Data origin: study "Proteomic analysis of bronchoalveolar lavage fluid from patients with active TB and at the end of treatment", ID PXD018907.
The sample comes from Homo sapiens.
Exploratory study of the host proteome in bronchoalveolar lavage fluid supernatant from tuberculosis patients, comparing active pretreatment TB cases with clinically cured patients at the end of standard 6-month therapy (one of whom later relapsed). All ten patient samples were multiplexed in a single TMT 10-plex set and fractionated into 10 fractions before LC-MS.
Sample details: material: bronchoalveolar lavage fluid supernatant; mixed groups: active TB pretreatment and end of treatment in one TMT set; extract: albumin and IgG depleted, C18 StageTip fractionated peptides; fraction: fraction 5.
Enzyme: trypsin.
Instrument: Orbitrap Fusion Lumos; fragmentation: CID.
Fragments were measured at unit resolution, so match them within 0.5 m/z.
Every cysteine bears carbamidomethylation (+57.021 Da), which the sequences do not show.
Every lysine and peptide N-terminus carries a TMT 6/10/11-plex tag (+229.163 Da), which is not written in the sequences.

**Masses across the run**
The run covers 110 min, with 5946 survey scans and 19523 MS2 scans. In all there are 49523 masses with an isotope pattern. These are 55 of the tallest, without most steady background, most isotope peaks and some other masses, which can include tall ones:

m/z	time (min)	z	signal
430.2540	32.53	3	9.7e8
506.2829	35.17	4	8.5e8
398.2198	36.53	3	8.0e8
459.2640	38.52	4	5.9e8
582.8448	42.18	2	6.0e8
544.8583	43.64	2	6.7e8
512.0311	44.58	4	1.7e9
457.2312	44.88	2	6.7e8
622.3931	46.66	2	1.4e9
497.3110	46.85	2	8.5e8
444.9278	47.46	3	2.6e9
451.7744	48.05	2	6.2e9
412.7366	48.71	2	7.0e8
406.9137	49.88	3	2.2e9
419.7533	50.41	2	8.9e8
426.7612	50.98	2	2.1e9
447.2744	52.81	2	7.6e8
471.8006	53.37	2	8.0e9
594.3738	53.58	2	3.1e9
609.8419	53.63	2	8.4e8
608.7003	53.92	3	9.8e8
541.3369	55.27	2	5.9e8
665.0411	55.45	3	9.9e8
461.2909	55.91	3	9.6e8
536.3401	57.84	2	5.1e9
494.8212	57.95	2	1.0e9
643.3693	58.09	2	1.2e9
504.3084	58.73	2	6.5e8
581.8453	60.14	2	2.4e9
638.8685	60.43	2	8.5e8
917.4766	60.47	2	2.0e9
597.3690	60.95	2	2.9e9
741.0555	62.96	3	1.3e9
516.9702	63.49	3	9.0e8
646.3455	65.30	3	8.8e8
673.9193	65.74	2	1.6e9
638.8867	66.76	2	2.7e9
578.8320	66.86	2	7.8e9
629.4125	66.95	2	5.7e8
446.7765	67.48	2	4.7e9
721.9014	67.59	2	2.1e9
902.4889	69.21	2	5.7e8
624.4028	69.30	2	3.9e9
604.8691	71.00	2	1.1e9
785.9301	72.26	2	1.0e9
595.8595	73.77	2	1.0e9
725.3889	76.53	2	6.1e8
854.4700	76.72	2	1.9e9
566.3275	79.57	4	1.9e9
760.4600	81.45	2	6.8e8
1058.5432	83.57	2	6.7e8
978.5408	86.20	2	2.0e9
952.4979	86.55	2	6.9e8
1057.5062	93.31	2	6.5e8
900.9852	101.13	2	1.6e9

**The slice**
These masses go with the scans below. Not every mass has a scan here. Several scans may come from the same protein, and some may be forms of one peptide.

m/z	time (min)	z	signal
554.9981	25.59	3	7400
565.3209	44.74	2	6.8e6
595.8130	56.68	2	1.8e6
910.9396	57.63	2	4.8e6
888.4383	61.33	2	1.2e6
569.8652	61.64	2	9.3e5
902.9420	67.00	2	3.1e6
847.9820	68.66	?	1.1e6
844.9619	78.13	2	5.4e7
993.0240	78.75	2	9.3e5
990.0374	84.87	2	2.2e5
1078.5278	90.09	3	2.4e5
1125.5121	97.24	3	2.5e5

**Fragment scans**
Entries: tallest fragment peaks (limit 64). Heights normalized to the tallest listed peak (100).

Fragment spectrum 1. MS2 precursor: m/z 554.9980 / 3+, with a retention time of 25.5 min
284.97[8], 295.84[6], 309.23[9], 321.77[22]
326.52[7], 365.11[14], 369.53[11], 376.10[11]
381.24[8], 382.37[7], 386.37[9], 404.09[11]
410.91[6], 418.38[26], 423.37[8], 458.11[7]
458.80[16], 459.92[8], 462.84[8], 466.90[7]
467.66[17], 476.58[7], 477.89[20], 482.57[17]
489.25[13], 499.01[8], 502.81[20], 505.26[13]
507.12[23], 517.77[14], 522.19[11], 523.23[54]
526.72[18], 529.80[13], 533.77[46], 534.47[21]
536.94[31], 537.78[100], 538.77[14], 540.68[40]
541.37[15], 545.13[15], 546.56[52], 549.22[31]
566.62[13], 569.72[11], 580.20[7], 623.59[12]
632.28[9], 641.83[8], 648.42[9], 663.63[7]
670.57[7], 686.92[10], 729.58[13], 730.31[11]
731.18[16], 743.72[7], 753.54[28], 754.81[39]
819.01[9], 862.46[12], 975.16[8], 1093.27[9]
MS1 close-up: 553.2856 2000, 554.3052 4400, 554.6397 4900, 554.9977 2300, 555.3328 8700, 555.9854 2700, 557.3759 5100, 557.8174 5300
Top hit: RQHLAVSHEK
ID confidence: 98%
Next best: none
Source protein: E3 ubiquitin-protein ligase UBR4 (UBR4, Q5T4S7)
Peaks accounted for:
284.97[8] unknown, 295.84[6] unknown, 309.23[9] unknown, 321.77[22] y3++
326.52[7] b3++, 365.11[14] unknown, 369.53[11] unknown, 376.10[11] y1+
381.24[8] unknown, 382.37[7] unknown, 386.37[9] b1+, 404.09[11] unknown
410.91[6] unknown, 418.38[26] b5++, 423.37[8] unknown, 458.11[7] unknown
458.80[16] b6-H2O++, 459.92[8] unknown, 462.84[8] unknown, 466.90[7] unknown
467.66[17] b6++, 476.58[7] unknown, 477.89[20] unknown, 482.57[17] unknown
489.25[13] unknown, 499.01[8] unknown, 502.81[20] unknown, 505.26[13] y2+
507.12[23] y7++, 517.77[14] unknown, 522.19[11] unknown, 523.23[54] unknown
526.72[18] unknown, 529.80[13] unknown, 533.77[46] unknown, 534.47[21] unknown
536.94[31] unknown, 537.78[100] unknown, 538.77[14] unknown, 540.68[40] unknown
541.37[15] unknown, 545.13[15] unknown, 546.56[52] unknown, 549.22[31] p-H2O+++
566.62[13] unknown, 569.72[11] unknown, 580.20[7] b8++, 623.59[12] unknown
632.28[9] unknown, 641.83[8] unknown, 648.42[9] unknown, 663.63[7] unknown
670.57[7] unknown, 686.92[10] unknown, 729.58[13] y4+, 730.31[11] unknown
731.18[16] unknown, 743.72[7] unknown, 753.54[28] unknown, 754.81[39] unknown
819.01[9] unknown, 862.46[12] unknown, 975.16[8] unknown, 1093.27[9] unknown

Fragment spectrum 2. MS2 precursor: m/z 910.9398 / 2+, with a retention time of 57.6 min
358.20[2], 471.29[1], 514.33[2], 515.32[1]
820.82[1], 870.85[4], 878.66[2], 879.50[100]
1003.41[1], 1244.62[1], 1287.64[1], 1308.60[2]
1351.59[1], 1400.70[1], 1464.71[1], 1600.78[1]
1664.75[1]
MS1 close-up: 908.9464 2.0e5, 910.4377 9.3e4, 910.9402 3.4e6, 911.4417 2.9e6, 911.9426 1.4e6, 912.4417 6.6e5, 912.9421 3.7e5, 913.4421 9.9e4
Top hit: QLGCGWAM(ox)SAPGNAR
ID confidence: 60%
Next best: something unlisted (confidence 40%)
Source protein: Scavenger receptor cysteine-rich domain-containing protein DMBT1 (DMBT1, Q9UGM3), if the peptide is right
Peaks accounted for:
358.20[2] b1+, 471.29[1] b2+, 514.33[2] y5+, 515.32[1] y5+ isotope
820.82[1] unknown, 870.85[4] unknown, 878.66[2] unknown, 879.50[100] unknown
1003.41[1] unknown, 1244.62[1] unknown, 1287.64[1] unknown, 1308.60[2] unknown
1351.59[1] unknown, 1400.70[1] unknown, 1464.71[1] unknown, 1600.78[1] unknown
1664.75[1] unknown

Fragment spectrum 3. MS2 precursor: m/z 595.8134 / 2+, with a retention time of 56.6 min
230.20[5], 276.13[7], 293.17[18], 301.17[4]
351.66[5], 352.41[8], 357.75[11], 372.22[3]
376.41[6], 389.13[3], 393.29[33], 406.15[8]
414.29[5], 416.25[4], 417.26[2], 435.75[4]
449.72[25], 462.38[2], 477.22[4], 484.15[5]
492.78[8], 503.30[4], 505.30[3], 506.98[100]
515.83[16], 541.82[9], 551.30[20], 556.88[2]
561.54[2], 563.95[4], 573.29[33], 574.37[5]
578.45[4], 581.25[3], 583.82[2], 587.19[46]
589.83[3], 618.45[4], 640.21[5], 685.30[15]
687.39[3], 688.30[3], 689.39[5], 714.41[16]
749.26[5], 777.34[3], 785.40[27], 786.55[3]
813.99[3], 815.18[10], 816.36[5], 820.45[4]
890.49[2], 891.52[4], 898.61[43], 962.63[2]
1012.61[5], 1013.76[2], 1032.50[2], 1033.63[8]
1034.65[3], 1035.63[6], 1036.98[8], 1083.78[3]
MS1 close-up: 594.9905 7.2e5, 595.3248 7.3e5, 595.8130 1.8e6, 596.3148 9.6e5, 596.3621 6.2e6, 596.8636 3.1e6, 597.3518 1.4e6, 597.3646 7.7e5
Top hit: AIHYALNC
ID confidence: 99%
Next best: none
Source protein: CD9 antigen (CD9, P21926)
Peaks accounted for:
230.20[5] unknown, 276.13[7] y2-NH3+, 293.17[18] y2+, 301.17[4] b1+
351.66[5] unknown, 352.41[8] unknown, 357.75[11] b4++, 372.22[3] unknown
376.41[6] unknown, 389.13[3] unknown, 393.29[33] b5++, 406.15[8] y3+
414.29[5] b2+, 416.25[4] unknown, 417.26[2] unknown, 435.75[4] unknown
449.72[25] b6++, 462.38[2] unknown, 477.22[4] y4+, 484.15[5] unknown
492.78[8] unknown, 503.30[4] unknown, 505.30[3] unknown, 506.98[100] b7++
515.83[16] unknown, 541.82[9] unknown, 551.30[20] b3+, 556.88[2] unknown
561.54[2] unknown, 563.95[4] unknown, 573.29[33] unknown, 574.37[5] unknown
578.45[4] unknown, 581.25[3] unknown, 583.82[2] unknown, 587.19[46] p-H2O++
589.83[3] unknown, 618.45[4] unknown, 640.21[5] y5+, 685.30[15] unknown
687.39[3] unknown, 688.30[3] unknown, 689.39[5] unknown, 714.41[16] b4+
749.26[5] unknown, 777.34[3] y6+, 785.40[27] b5+, 786.55[3] b5+ isotope
813.99[3] unknown, 815.18[10] unknown, 816.36[5] unknown, 820.45[4] unknown
890.49[2] y7+, 891.52[4] unknown, 898.61[43] b6+, 962.63[2] unknown
1012.61[5] b7+, 1013.76[2] b7+ isotope, 1032.50[2] unknown, 1033.63[8] unknown
1034.65[3] unknown, 1035.63[6] unknown, 1036.98[8] unknown, 1083.78[3] unknown

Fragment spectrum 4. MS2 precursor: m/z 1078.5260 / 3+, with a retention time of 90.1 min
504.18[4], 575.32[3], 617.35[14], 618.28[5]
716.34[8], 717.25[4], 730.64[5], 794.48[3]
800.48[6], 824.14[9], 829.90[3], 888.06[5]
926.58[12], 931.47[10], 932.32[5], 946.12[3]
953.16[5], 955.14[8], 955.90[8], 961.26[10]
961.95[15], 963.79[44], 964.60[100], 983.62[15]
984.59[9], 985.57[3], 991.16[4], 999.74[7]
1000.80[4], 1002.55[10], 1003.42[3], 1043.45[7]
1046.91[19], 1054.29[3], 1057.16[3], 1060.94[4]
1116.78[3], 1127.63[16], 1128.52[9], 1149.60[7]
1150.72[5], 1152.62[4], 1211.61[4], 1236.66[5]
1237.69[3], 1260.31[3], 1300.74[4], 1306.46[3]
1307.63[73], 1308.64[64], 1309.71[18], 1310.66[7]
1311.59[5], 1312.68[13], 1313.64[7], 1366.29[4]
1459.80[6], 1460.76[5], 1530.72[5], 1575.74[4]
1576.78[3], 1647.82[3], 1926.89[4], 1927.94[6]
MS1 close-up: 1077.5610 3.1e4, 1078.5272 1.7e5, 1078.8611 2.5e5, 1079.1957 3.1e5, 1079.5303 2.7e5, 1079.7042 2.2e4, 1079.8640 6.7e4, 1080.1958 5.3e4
Top hit: QLGCGWAM(ox)SAPGNAQFGQGSGPIVLDDVR
ID confidence: 99%
Next best: none
Source protein: Scavenger receptor cysteine-rich domain-containing protein DMBT1 (DMBT1, Q9UGM3)
Peaks accounted for:
504.18[4] y4+, 575.32[3] unknown, 617.35[14] y5+, 618.28[5] y5+ isotope
716.34[8] y6+, 717.25[4] y6+ isotope, 730.64[5] y14++, 794.48[3] y15++
800.48[6] unknown, 824.14[9] b14++, 829.90[3] y16++, 888.06[5] b15++
926.58[12] y8+, 931.47[10] b6+, 932.32[5] b6+ isotope, 946.12[3] unknown
953.16[5] unknown, 955.14[8] y19-H2O++, 955.90[8] unknown, 961.26[10] unknown
961.95[15] b16++, 963.79[44] y19++, 964.60[100] unknown, 983.62[15] y9+
984.59[9] y9+ isotope, 985.57[3] unknown, 991.16[4] unknown, 999.74[7] y20++
1000.80[4] unknown, 1002.55[10] b7+, 1003.42[3] b7+ isotope, 1043.45[7] unknown
1046.91[19] unknown, 1054.29[3] unknown, 1057.16[3] unknown, 1060.94[4] unknown
1116.78[3] y22++, 1127.63[16] y11+, 1128.52[9] y11+ isotope, 1149.60[7] b8+
1150.72[5] b8+ isotope, 1152.62[4] unknown, 1211.61[4] unknown, 1236.66[5] unknown
1237.69[3] unknown, 1260.31[3] unknown, 1300.74[4] unknown, 1306.46[3] unknown
1307.63[73] b10+, 1308.64[64] b10+ isotope, 1309.71[18] unknown, 1310.66[7] unknown
1311.59[5] unknown, 1312.68[13] y13+, 1313.64[7] y13+ isotope, 1366.29[4] unknown
1459.80[6] y14+, 1460.76[5] y14+ isotope, 1530.72[5] unknown, 1575.74[4] b13+
1576.78[3] b13+ isotope, 1647.82[3] unknown, 1926.89[4] y19+, 1927.94[6] unknown

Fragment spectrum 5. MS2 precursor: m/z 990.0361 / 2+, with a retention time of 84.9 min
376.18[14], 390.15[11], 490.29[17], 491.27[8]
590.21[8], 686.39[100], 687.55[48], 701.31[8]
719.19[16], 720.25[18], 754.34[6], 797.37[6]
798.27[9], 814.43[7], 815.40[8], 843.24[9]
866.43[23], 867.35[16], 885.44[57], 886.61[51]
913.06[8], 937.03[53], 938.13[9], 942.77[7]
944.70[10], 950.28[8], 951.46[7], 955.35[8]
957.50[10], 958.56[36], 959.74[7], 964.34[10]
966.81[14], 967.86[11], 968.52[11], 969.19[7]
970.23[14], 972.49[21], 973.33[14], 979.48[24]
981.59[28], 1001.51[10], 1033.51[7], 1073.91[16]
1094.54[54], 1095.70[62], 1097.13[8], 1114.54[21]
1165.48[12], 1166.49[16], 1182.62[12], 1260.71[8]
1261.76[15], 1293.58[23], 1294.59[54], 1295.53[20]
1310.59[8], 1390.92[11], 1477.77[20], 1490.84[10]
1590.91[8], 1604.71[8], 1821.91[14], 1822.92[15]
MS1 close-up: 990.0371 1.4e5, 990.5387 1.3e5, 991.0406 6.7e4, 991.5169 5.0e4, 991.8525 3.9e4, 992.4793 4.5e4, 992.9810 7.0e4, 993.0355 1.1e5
Top hit: CLSEFLDAQPVNK
ID confidence: 99%
Next best: none
Source protein: Hexokinase-3 (HK3, P52790)
Peaks accounted for:
376.18[14] y1+, 390.15[11] b1+, 490.29[17] y2+, 491.27[8] unknown
590.21[8] b3+, 686.39[100] y4+, 687.55[48] y4+ isotope, 701.31[8] b4-H2O+
719.19[16] b4+, 720.25[18] unknown, 754.34[6] unknown, 797.37[6] y5-NH3+
798.27[9] unknown, 814.43[7] y5+, 815.40[8] unknown, 843.24[9] unknown
866.43[23] b5+, 867.35[16] b5+ isotope, 885.44[57] y6+, 886.61[51] unknown
913.06[8] unknown, 937.03[53] unknown, 938.13[9] unknown, 942.77[7] unknown
944.70[10] unknown, 950.28[8] unknown, 951.46[7] unknown, 955.35[8] unknown
957.50[10] unknown, 958.56[36] unknown, 959.74[7] unknown, 964.34[10] unknown
966.81[14] unknown, 967.86[11] unknown, 968.52[11] unknown, 969.19[7] unknown
970.23[14] unknown, 972.49[21] unknown, 973.33[14] unknown, 979.48[24] b6+
981.59[28] unknown, 1001.51[10] unknown, 1033.51[7] unknown, 1073.91[16] unknown
1094.54[54] b7+, 1095.70[62] unknown, 1097.13[8] unknown, 1114.54[21] unknown
1165.48[12] b8+, 1166.49[16] unknown, 1182.62[12] unknown, 1260.71[8] y9+
1261.76[15] unknown, 1293.58[23] b9+, 1294.59[54] unknown, 1295.53[20] unknown
1310.59[8] unknown, 1390.92[11] unknown, 1477.77[20] unknown, 1490.84[10] unknown
1590.91[8] unknown, 1604.71[8] unknown, 1821.91[14] unknown, 1822.92[15] unknown

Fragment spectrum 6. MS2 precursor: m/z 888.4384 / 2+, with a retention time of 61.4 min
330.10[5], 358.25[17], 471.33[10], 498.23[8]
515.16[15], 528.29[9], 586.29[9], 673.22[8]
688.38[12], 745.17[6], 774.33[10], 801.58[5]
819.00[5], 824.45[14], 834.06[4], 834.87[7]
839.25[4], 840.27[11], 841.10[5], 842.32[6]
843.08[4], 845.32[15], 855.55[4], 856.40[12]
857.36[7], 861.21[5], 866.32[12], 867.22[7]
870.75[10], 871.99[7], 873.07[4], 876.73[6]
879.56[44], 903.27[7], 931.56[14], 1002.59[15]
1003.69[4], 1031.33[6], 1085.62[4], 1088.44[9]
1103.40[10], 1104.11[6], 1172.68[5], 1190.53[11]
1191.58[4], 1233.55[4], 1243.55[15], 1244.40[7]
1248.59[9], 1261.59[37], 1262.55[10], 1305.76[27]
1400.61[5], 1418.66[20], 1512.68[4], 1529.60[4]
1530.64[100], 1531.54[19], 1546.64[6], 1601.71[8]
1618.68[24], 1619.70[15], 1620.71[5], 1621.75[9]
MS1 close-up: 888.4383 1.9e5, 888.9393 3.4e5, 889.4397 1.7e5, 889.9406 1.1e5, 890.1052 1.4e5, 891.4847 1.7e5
Top hit: QLGCGWATSAPGN(deam)AR
ID confidence: 98%
Next best: none
Source protein: Scavenger receptor cysteine-rich domain-containing protein DMBT1 (DMBT1, Q9UGM3)
Peaks accounted for:
330.10[5] a1+, 358.25[17] b1+, 471.33[10] b2+, 498.23[8] y5-NH3+
515.16[15] y5+, 528.29[9] b3+, 586.29[9] y6+, 673.22[8] y7+
688.38[12] b4+, 745.17[6] unknown, 774.33[10] y8+, 801.58[5] unknown
819.00[5] unknown, 824.45[14] unknown, 834.06[4] unknown, 834.87[7] unknown
839.25[4] unknown, 840.27[11] unknown, 841.10[5] unknown, 842.32[6] unknown
843.08[4] unknown, 845.32[15] y9+, 855.55[4] unknown, 856.40[12] unknown
857.36[7] unknown, 861.21[5] unknown, 866.32[12] unknown, 867.22[7] unknown
870.75[10] unknown, 871.99[7] unknown, 873.07[4] unknown, 876.73[6] unknown
879.56[44] p-H2O++, 903.27[7] unknown, 931.56[14] b6+, 1002.59[15] b7+
1003.69[4] b7+ isotope, 1031.33[6] y10+, 1085.62[4] b8-H2O+, 1088.44[9] y11+
1103.40[10] b8+, 1104.11[6] unknown, 1172.68[5] b9-H2O+, 1190.53[11] b9+
1191.58[4] b9+ isotope, 1233.55[4] a10+, 1243.55[15] b10-H2O+, 1244.40[7] b10-H2O+ isotope
1248.59[9] y12+, 1261.59[37] b10+, 1262.55[10] b10+ isotope, 1305.76[27] y13+
1400.61[5] y14-H2O+, 1418.66[20] y14+, 1512.68[4] b13-H2O+, 1529.60[4] unknown
1530.64[100] b13+, 1531.54[19] b13+ isotope, 1546.64[6] unknown, 1601.71[8] b14+
1618.68[24] unknown, 1619.70[15] unknown, 1620.71[5] unknown, 1621.75[9] unknown

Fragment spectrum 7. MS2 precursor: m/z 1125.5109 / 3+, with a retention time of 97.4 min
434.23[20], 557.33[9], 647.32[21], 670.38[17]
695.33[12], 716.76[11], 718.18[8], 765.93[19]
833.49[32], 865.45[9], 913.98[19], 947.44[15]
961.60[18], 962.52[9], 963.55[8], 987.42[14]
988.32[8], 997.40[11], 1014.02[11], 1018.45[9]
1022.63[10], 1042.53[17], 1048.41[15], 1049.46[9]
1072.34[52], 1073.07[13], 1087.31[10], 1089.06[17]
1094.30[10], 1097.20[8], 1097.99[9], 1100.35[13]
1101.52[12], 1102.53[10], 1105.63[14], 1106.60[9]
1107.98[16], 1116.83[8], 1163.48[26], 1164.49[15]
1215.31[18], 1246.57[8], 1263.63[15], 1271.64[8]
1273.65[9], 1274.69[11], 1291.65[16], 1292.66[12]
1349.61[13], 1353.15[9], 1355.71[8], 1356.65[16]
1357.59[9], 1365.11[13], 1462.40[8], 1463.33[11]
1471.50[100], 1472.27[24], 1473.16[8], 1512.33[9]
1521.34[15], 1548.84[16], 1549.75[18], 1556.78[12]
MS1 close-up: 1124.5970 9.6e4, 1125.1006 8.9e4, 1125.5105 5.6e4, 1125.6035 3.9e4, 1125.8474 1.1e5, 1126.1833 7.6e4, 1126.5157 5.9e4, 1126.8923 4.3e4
Top hit: VEVLYQGSWGTVCDDSWDTNDANVVCR
ID confidence: 99%
Next best: none
Source protein: Scavenger receptor cysteine-rich domain-containing protein DMBT1 (DMBT1, Q9UGM3)
Peaks accounted for:
434.23[20] y3+, 557.33[9] b3+, 647.32[21] y5+, 670.38[17] b4+
695.33[12] unknown, 716.76[11] unknown, 718.18[8] y6+, 765.93[19] unknown
833.49[32] b5+ or y7+, 865.45[9] unknown, 913.98[19] y15++, 947.44[15] y8+
961.60[18] b6+, 962.52[9] b6+ isotope, 963.55[8] unknown, 987.42[14] unknown
988.32[8] unknown, 997.40[11] unknown, 1014.02[11] y17++, 1018.45[9] b7+
1022.63[10] unknown, 1042.53[17] y18++, 1048.41[15] y9+, 1049.46[9] y9+ isotope
1072.34[52] unknown, 1073.07[13] unknown, 1087.31[10] unknown, 1089.06[17] unknown
1094.30[10] unknown, 1097.20[8] unknown, 1097.99[9] unknown, 1100.35[13] unknown
1101.52[12] unknown, 1102.53[10] unknown, 1105.63[14] b8+, 1106.60[9] unknown
1107.98[16] unknown, 1116.83[8] unknown, 1163.48[26] y10+, 1164.49[15] y10+ isotope
1215.31[18] unknown, 1246.57[8] unknown, 1263.63[15] unknown, 1271.64[8] unknown
1273.65[9] b9-H2O+, 1274.69[11] b9-NH3+, 1291.65[16] b9+, 1292.66[12] b9+ isotope
1349.61[13] y11+, 1353.15[9] y23++, 1355.71[8] b22-H2O++, 1356.65[16] unknown
1357.59[9] unknown, 1365.11[13] b22++, 1462.40[8] unknown, 1463.33[11] unknown
1471.50[100] b24++, 1472.27[24] unknown, 1473.16[8] unknown, 1512.33[9] unknown
1521.34[15] unknown, 1548.84[16] b12+, 1549.75[18] b12+ isotope, 1556.78[12] unknown

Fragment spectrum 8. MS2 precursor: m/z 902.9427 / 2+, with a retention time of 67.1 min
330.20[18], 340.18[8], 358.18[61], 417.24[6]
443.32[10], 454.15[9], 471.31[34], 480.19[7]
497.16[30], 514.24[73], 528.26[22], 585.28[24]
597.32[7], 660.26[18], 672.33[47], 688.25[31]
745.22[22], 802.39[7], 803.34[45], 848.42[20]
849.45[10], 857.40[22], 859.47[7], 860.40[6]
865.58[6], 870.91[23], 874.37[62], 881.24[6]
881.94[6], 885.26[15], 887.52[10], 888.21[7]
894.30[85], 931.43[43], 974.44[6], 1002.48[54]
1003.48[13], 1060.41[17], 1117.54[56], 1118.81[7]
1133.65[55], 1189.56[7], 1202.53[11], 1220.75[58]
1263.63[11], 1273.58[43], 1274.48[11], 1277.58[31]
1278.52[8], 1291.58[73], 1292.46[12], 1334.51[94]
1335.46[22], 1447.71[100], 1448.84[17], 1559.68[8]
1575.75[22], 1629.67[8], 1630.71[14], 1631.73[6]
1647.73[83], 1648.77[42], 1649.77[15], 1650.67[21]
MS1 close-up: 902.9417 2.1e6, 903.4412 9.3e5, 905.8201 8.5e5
Top hit: QLGCGWAMSAPGNAR
ID confidence: 99%
Next best: none
Source protein: Scavenger receptor cysteine-rich domain-containing protein DMBT1 (DMBT1, Q9UGM3)
Peaks accounted for:
330.20[18] a1+, 340.18[8] unknown, 358.18[61] b1+, 417.24[6] y4+
443.32[10] a2+, 454.15[9] b2-NH3+, 471.31[34] b2+, 480.19[7] unknown
497.16[30] y5-NH3+, 514.24[73] y5+, 528.26[22] b3+, 585.28[24] y6+
597.32[7] unknown, 660.26[18] a4+, 672.33[47] y7+, 688.25[31] b4+
745.22[22] b5+, 802.39[7] unknown, 803.34[45] y8+, 848.42[20] unknown
849.45[10] unknown, 857.40[22] y9-NH3+, 859.47[7] unknown, 860.40[6] unknown
865.58[6] unknown, 870.91[23] unknown, 874.37[62] y9+, 881.24[6] unknown
881.94[6] unknown, 885.26[15] unknown, 887.52[10] unknown, 888.21[7] unknown
894.30[85] p-H2O++, 931.43[43] b6+, 974.44[6] a7+, 1002.48[54] b7+
1003.48[13] b7+ isotope, 1060.41[17] y10+, 1117.54[56] y11+, 1118.81[7] unknown
1133.65[55] b8+, 1189.56[7] unknown, 1202.53[11] b9-H2O+, 1220.75[58] unknown
1263.63[11] a10+, 1273.58[43] b10-H2O+, 1274.48[11] b10-H2O+ isotope, 1277.58[31] y12+
1278.52[8] y12+ isotope, 1291.58[73] b10+, 1292.46[12] b10+ isotope, 1334.51[94] y13+
1335.46[22] y13+ isotope, 1447.71[100] y14+, 1448.84[17] y14+ isotope, 1559.68[8] b13+
1575.75[22] unknown, 1629.67[8] unknown, 1630.71[14] b14+, 1631.73[6] b14+ isotope
1647.73[83] unknown, 1648.77[42] unknown, 1649.77[15] unknown, 1650.67[21] unknown

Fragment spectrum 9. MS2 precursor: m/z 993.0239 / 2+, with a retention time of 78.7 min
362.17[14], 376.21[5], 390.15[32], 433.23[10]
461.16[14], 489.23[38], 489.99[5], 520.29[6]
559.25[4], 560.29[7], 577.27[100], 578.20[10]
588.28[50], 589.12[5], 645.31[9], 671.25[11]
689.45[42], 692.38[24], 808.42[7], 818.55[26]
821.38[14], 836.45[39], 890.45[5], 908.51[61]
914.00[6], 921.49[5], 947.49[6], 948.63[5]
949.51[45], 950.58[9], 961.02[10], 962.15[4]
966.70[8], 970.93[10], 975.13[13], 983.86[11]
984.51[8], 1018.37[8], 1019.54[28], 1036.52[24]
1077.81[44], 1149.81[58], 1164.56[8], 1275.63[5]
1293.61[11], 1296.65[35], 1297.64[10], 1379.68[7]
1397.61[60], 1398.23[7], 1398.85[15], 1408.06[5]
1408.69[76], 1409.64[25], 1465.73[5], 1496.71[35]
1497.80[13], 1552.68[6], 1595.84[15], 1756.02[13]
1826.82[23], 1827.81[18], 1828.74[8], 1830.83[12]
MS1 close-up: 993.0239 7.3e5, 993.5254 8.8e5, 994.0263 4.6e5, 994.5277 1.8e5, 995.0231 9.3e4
Top hit: CVVTFLQSEDGSGK
ID confidence: 99%
Next best: none
Source protein: Hexokinase-3 (HK3, P52790)
Peaks accounted for:
362.17[14] a1+, 376.21[5] y1+, 390.15[32] b1+, 433.23[10] y2+
461.16[14] a2+, 489.23[38] b2+, 489.99[5] unknown, 520.29[6] y3+
559.25[4] y4-H2O+, 560.29[7] unknown, 577.27[100] y4+, 578.20[10] y4+ isotope
588.28[50] b3+, 589.12[5] b3+ isotope, 645.31[9] unknown, 671.25[11] b4-H2O+
689.45[42] b4+, 692.38[24] y5+, 808.42[7] a5+, 818.55[26] b5-H2O+
821.38[14] y6+, 836.45[39] b5+, 890.45[5] y7-H2O+, 908.51[61] y7+
914.00[6] unknown, 921.49[5] a6+, 947.49[6] unknown, 948.63[5] unknown
949.51[45] b6+, 950.58[9] b6+ isotope, 961.02[10] unknown, 962.15[4] unknown
966.70[8] unknown, 970.93[10] unknown, 975.13[13] unknown, 983.86[11] p-H2O++
984.51[8] unknown, 1018.37[8] unknown, 1019.54[28] y8-NH3+, 1036.52[24] y8+
1077.81[44] unknown, 1149.81[58] y9+, 1164.56[8] b8+, 1275.63[5] b9-H2O+
1293.61[11] b9+, 1296.65[35] y10+, 1297.64[10] y10+ isotope, 1379.68[7] y11-H2O+
1397.61[60] y11+, 1398.23[7] unknown, 1398.85[15] unknown, 1408.06[5] unknown
1408.69[76] b10+, 1409.64[25] b10+ isotope, 1465.73[5] b11+, 1496.71[35] y12+
1497.80[13] y12+ isotope, 1552.68[6] b12+, 1595.84[15] y13+, 1756.02[13] unknown
1826.82[23] unknown, 1827.81[18] unknown, 1828.74[8] unknown, 1830.83[12] unknown

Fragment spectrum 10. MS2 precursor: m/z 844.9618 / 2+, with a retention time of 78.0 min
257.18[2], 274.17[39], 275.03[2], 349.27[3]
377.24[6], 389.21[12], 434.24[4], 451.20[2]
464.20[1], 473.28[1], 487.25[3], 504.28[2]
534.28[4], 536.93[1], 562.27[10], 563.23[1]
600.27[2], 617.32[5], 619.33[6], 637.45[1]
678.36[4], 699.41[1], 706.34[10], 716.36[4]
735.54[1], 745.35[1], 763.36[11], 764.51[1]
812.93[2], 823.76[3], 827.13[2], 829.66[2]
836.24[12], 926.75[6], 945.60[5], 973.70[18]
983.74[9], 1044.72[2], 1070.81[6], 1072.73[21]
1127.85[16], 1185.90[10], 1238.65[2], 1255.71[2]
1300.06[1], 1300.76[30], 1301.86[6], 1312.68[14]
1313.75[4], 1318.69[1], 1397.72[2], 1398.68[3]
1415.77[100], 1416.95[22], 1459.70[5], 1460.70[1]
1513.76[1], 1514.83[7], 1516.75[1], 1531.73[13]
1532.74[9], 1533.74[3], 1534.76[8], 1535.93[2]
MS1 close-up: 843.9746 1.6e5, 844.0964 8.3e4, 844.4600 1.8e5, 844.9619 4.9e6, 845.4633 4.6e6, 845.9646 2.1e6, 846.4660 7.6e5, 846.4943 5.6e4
Against scan 4, this peptide measures about 1544.65 Da lighter. The peaks in common include scan 4's y4+, y5+, y6+, y8+, y9+, y11+ and y13+.
Top hit: FGQGSGPIVLDDVR
ID confidence: 99%
Next best: none
Source protein: Scavenger receptor cysteine-rich domain-containing protein DMBT1 (DMBT1, Q9UGM3)
Peaks accounted for:
257.18[2] y2-NH3+, 274.17[39] y2+, 275.03[2] unknown, 349.27[3] a1+
377.24[6] b1+, 389.21[12] y3+, 434.24[4] b2+, 451.20[2] unknown
464.20[1] unknown, 473.28[1] unknown, 487.25[3] y4-NH3+, 504.28[2] y4+
534.28[4] a3+, 536.93[1] unknown, 562.27[10] b3+, 563.23[1] b3+ isotope
600.27[2] unknown, 617.32[5] y5+, 619.33[6] b4+, 637.45[1] unknown
678.36[4] a5+, 699.41[1] unknown, 706.34[10] b5+, 716.36[4] y6+
735.54[1] unknown, 745.35[1] unknown, 763.36[11] b6+, 764.51[1] b6+ isotope
812.93[2] unknown, 823.76[3] unknown, 827.13[2] unknown, 829.66[2] unknown
836.24[12] p-H2O++, 926.75[6] y8+, 945.60[5] a8+, 973.70[18] b8+
983.74[9] y9+, 1044.72[2] a9+, 1070.81[6] unknown, 1072.73[21] b9+
1127.85[16] y11+, 1185.90[10] b10+, 1238.65[2] unknown, 1255.71[2] y12+
1300.06[1] unknown, 1300.76[30] b11+, 1301.86[6] b11+ isotope, 1312.68[14] y13+
1313.75[4] y13+ isotope, 1318.69[1] unknown, 1397.72[2] b12-H2O+, 1398.68[3] b12-NH3+
1415.77[100] b12+, 1416.95[22] b12+ isotope, 1459.70[5] unknown, 1460.70[1] unknown
1513.76[1] unknown, 1514.83[7] b13+, 1516.75[1] unknown, 1531.73[13] unknown
1532.74[9] unknown, 1533.74[3] unknown, 1534.76[8] unknown, 1535.93[2] unknown

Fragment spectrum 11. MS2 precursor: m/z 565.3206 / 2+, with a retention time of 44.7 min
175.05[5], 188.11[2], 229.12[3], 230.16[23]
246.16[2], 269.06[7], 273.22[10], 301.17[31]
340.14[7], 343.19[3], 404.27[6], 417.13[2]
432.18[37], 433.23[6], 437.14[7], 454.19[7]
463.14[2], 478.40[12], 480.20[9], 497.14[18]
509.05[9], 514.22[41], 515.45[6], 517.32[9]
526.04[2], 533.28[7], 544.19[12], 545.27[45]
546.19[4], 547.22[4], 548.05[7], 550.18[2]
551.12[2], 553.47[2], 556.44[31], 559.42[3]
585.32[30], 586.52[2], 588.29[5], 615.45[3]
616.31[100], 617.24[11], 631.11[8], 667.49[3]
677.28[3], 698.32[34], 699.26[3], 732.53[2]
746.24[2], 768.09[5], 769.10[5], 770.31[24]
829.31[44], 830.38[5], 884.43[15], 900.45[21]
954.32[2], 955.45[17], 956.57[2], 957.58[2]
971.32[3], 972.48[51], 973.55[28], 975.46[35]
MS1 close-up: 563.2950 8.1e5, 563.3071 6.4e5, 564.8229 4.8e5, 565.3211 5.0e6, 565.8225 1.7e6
Top hit: AMLAPGNAR
ID confidence: 99%
Next best: none
Source protein: Scavenger receptor cysteine-rich domain-containing protein DMBT1 (DMBT1, Q9UGM3)
Peaks accounted for:
175.05[5] y1+, 188.11[2] unknown, 229.12[3] y2-NH3+, 230.16[23] unknown
246.16[2] y2+, 269.06[7] unknown, 273.22[10] a1+, 301.17[31] b1+
340.14[7] unknown, 343.19[3] y3-NH3+, 404.27[6] a2+, 417.13[2] y4+
432.18[37] b2+, 433.23[6] b2+ isotope, 437.14[7] unknown, 454.19[7] unknown
463.14[2] unknown, 478.40[12] unknown, 480.20[9] unknown, 497.14[18] y5-NH3+
509.05[9] unknown, 514.22[41] y5+, 515.45[6] unknown, 517.32[9] a3+
526.04[2] unknown, 533.28[7] unknown, 544.19[12] unknown, 545.27[45] b3+
546.19[4] b3+ isotope, 547.22[4] unknown, 548.05[7] unknown, 550.18[2] unknown
551.12[2] unknown, 553.47[2] unknown, 556.44[31] p-H2O++, 559.42[3] unknown
585.32[30] y6+, 586.52[2] unknown, 588.29[5] a4+, 615.45[3] unknown
616.31[100] b4+, 617.24[11] b4+ isotope, 631.11[8] unknown, 667.49[3] unknown
677.28[3] unknown, 698.32[34] y7+, 699.26[3] y7+ isotope, 732.53[2] unknown
746.24[2] unknown, 768.09[5] unknown, 769.10[5] unknown, 770.31[24] b6+
829.31[44] y8+, 830.38[5] y8+ isotope, 884.43[15] b7+, 900.45[21] unknown
954.32[2] unknown, 955.45[17] b8+, 956.57[2] b8+ isotope, 957.58[2] unknown
971.32[3] unknown, 972.48[51] unknown, 973.55[28] unknown, 975.46[35] unknown

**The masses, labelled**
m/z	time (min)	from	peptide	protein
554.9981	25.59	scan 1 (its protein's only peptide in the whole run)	RQHLAVSHEK	UBR4 (rests on one peptide)
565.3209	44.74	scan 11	AMLAPGNAR	DMBT1
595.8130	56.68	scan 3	AIHYALNC	CD9
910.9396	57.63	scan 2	QLGCGWAM(ox)SAPGNAR (uncertain)	DMBT1, if the peptide is right
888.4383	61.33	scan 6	QLGCGWATSAPGN(deam)AR	DMBT1
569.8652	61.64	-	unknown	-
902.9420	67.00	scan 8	QLGCGWAMSAPGNAR	DMBT1
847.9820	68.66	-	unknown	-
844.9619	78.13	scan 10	FGQGSGPIVLDDVR	DMBT1
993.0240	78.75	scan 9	CVVTFLQSEDGSGK	HK3
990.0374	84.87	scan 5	CLSEFLDAQPVNK	HK3
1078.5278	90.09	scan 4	QLGCGWAM(ox)SAPGNAQFGQGSGPIVLDDVR	DMBT1
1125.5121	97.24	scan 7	VEVLYQGSWGTVCDDSWDTNDANVVCR	DMBT1

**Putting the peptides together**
- Scans 4, 6, 7, 8, 10 and 11: 6 peptides of Scavenger receptor cysteine-rich domain-containing protein DMBT1 (DMBT1, Q9UGM3). These scans cover residues 274-302, 403-417, 540-548 and 1006-1047 of its 2413 residues. Scan 2 may belong here too.
- Scans 5 and 9: 2 peptides of Hexokinase-3 (HK3, P52790). These scans cover residues 146-158 and 892-905 of its 923 residues.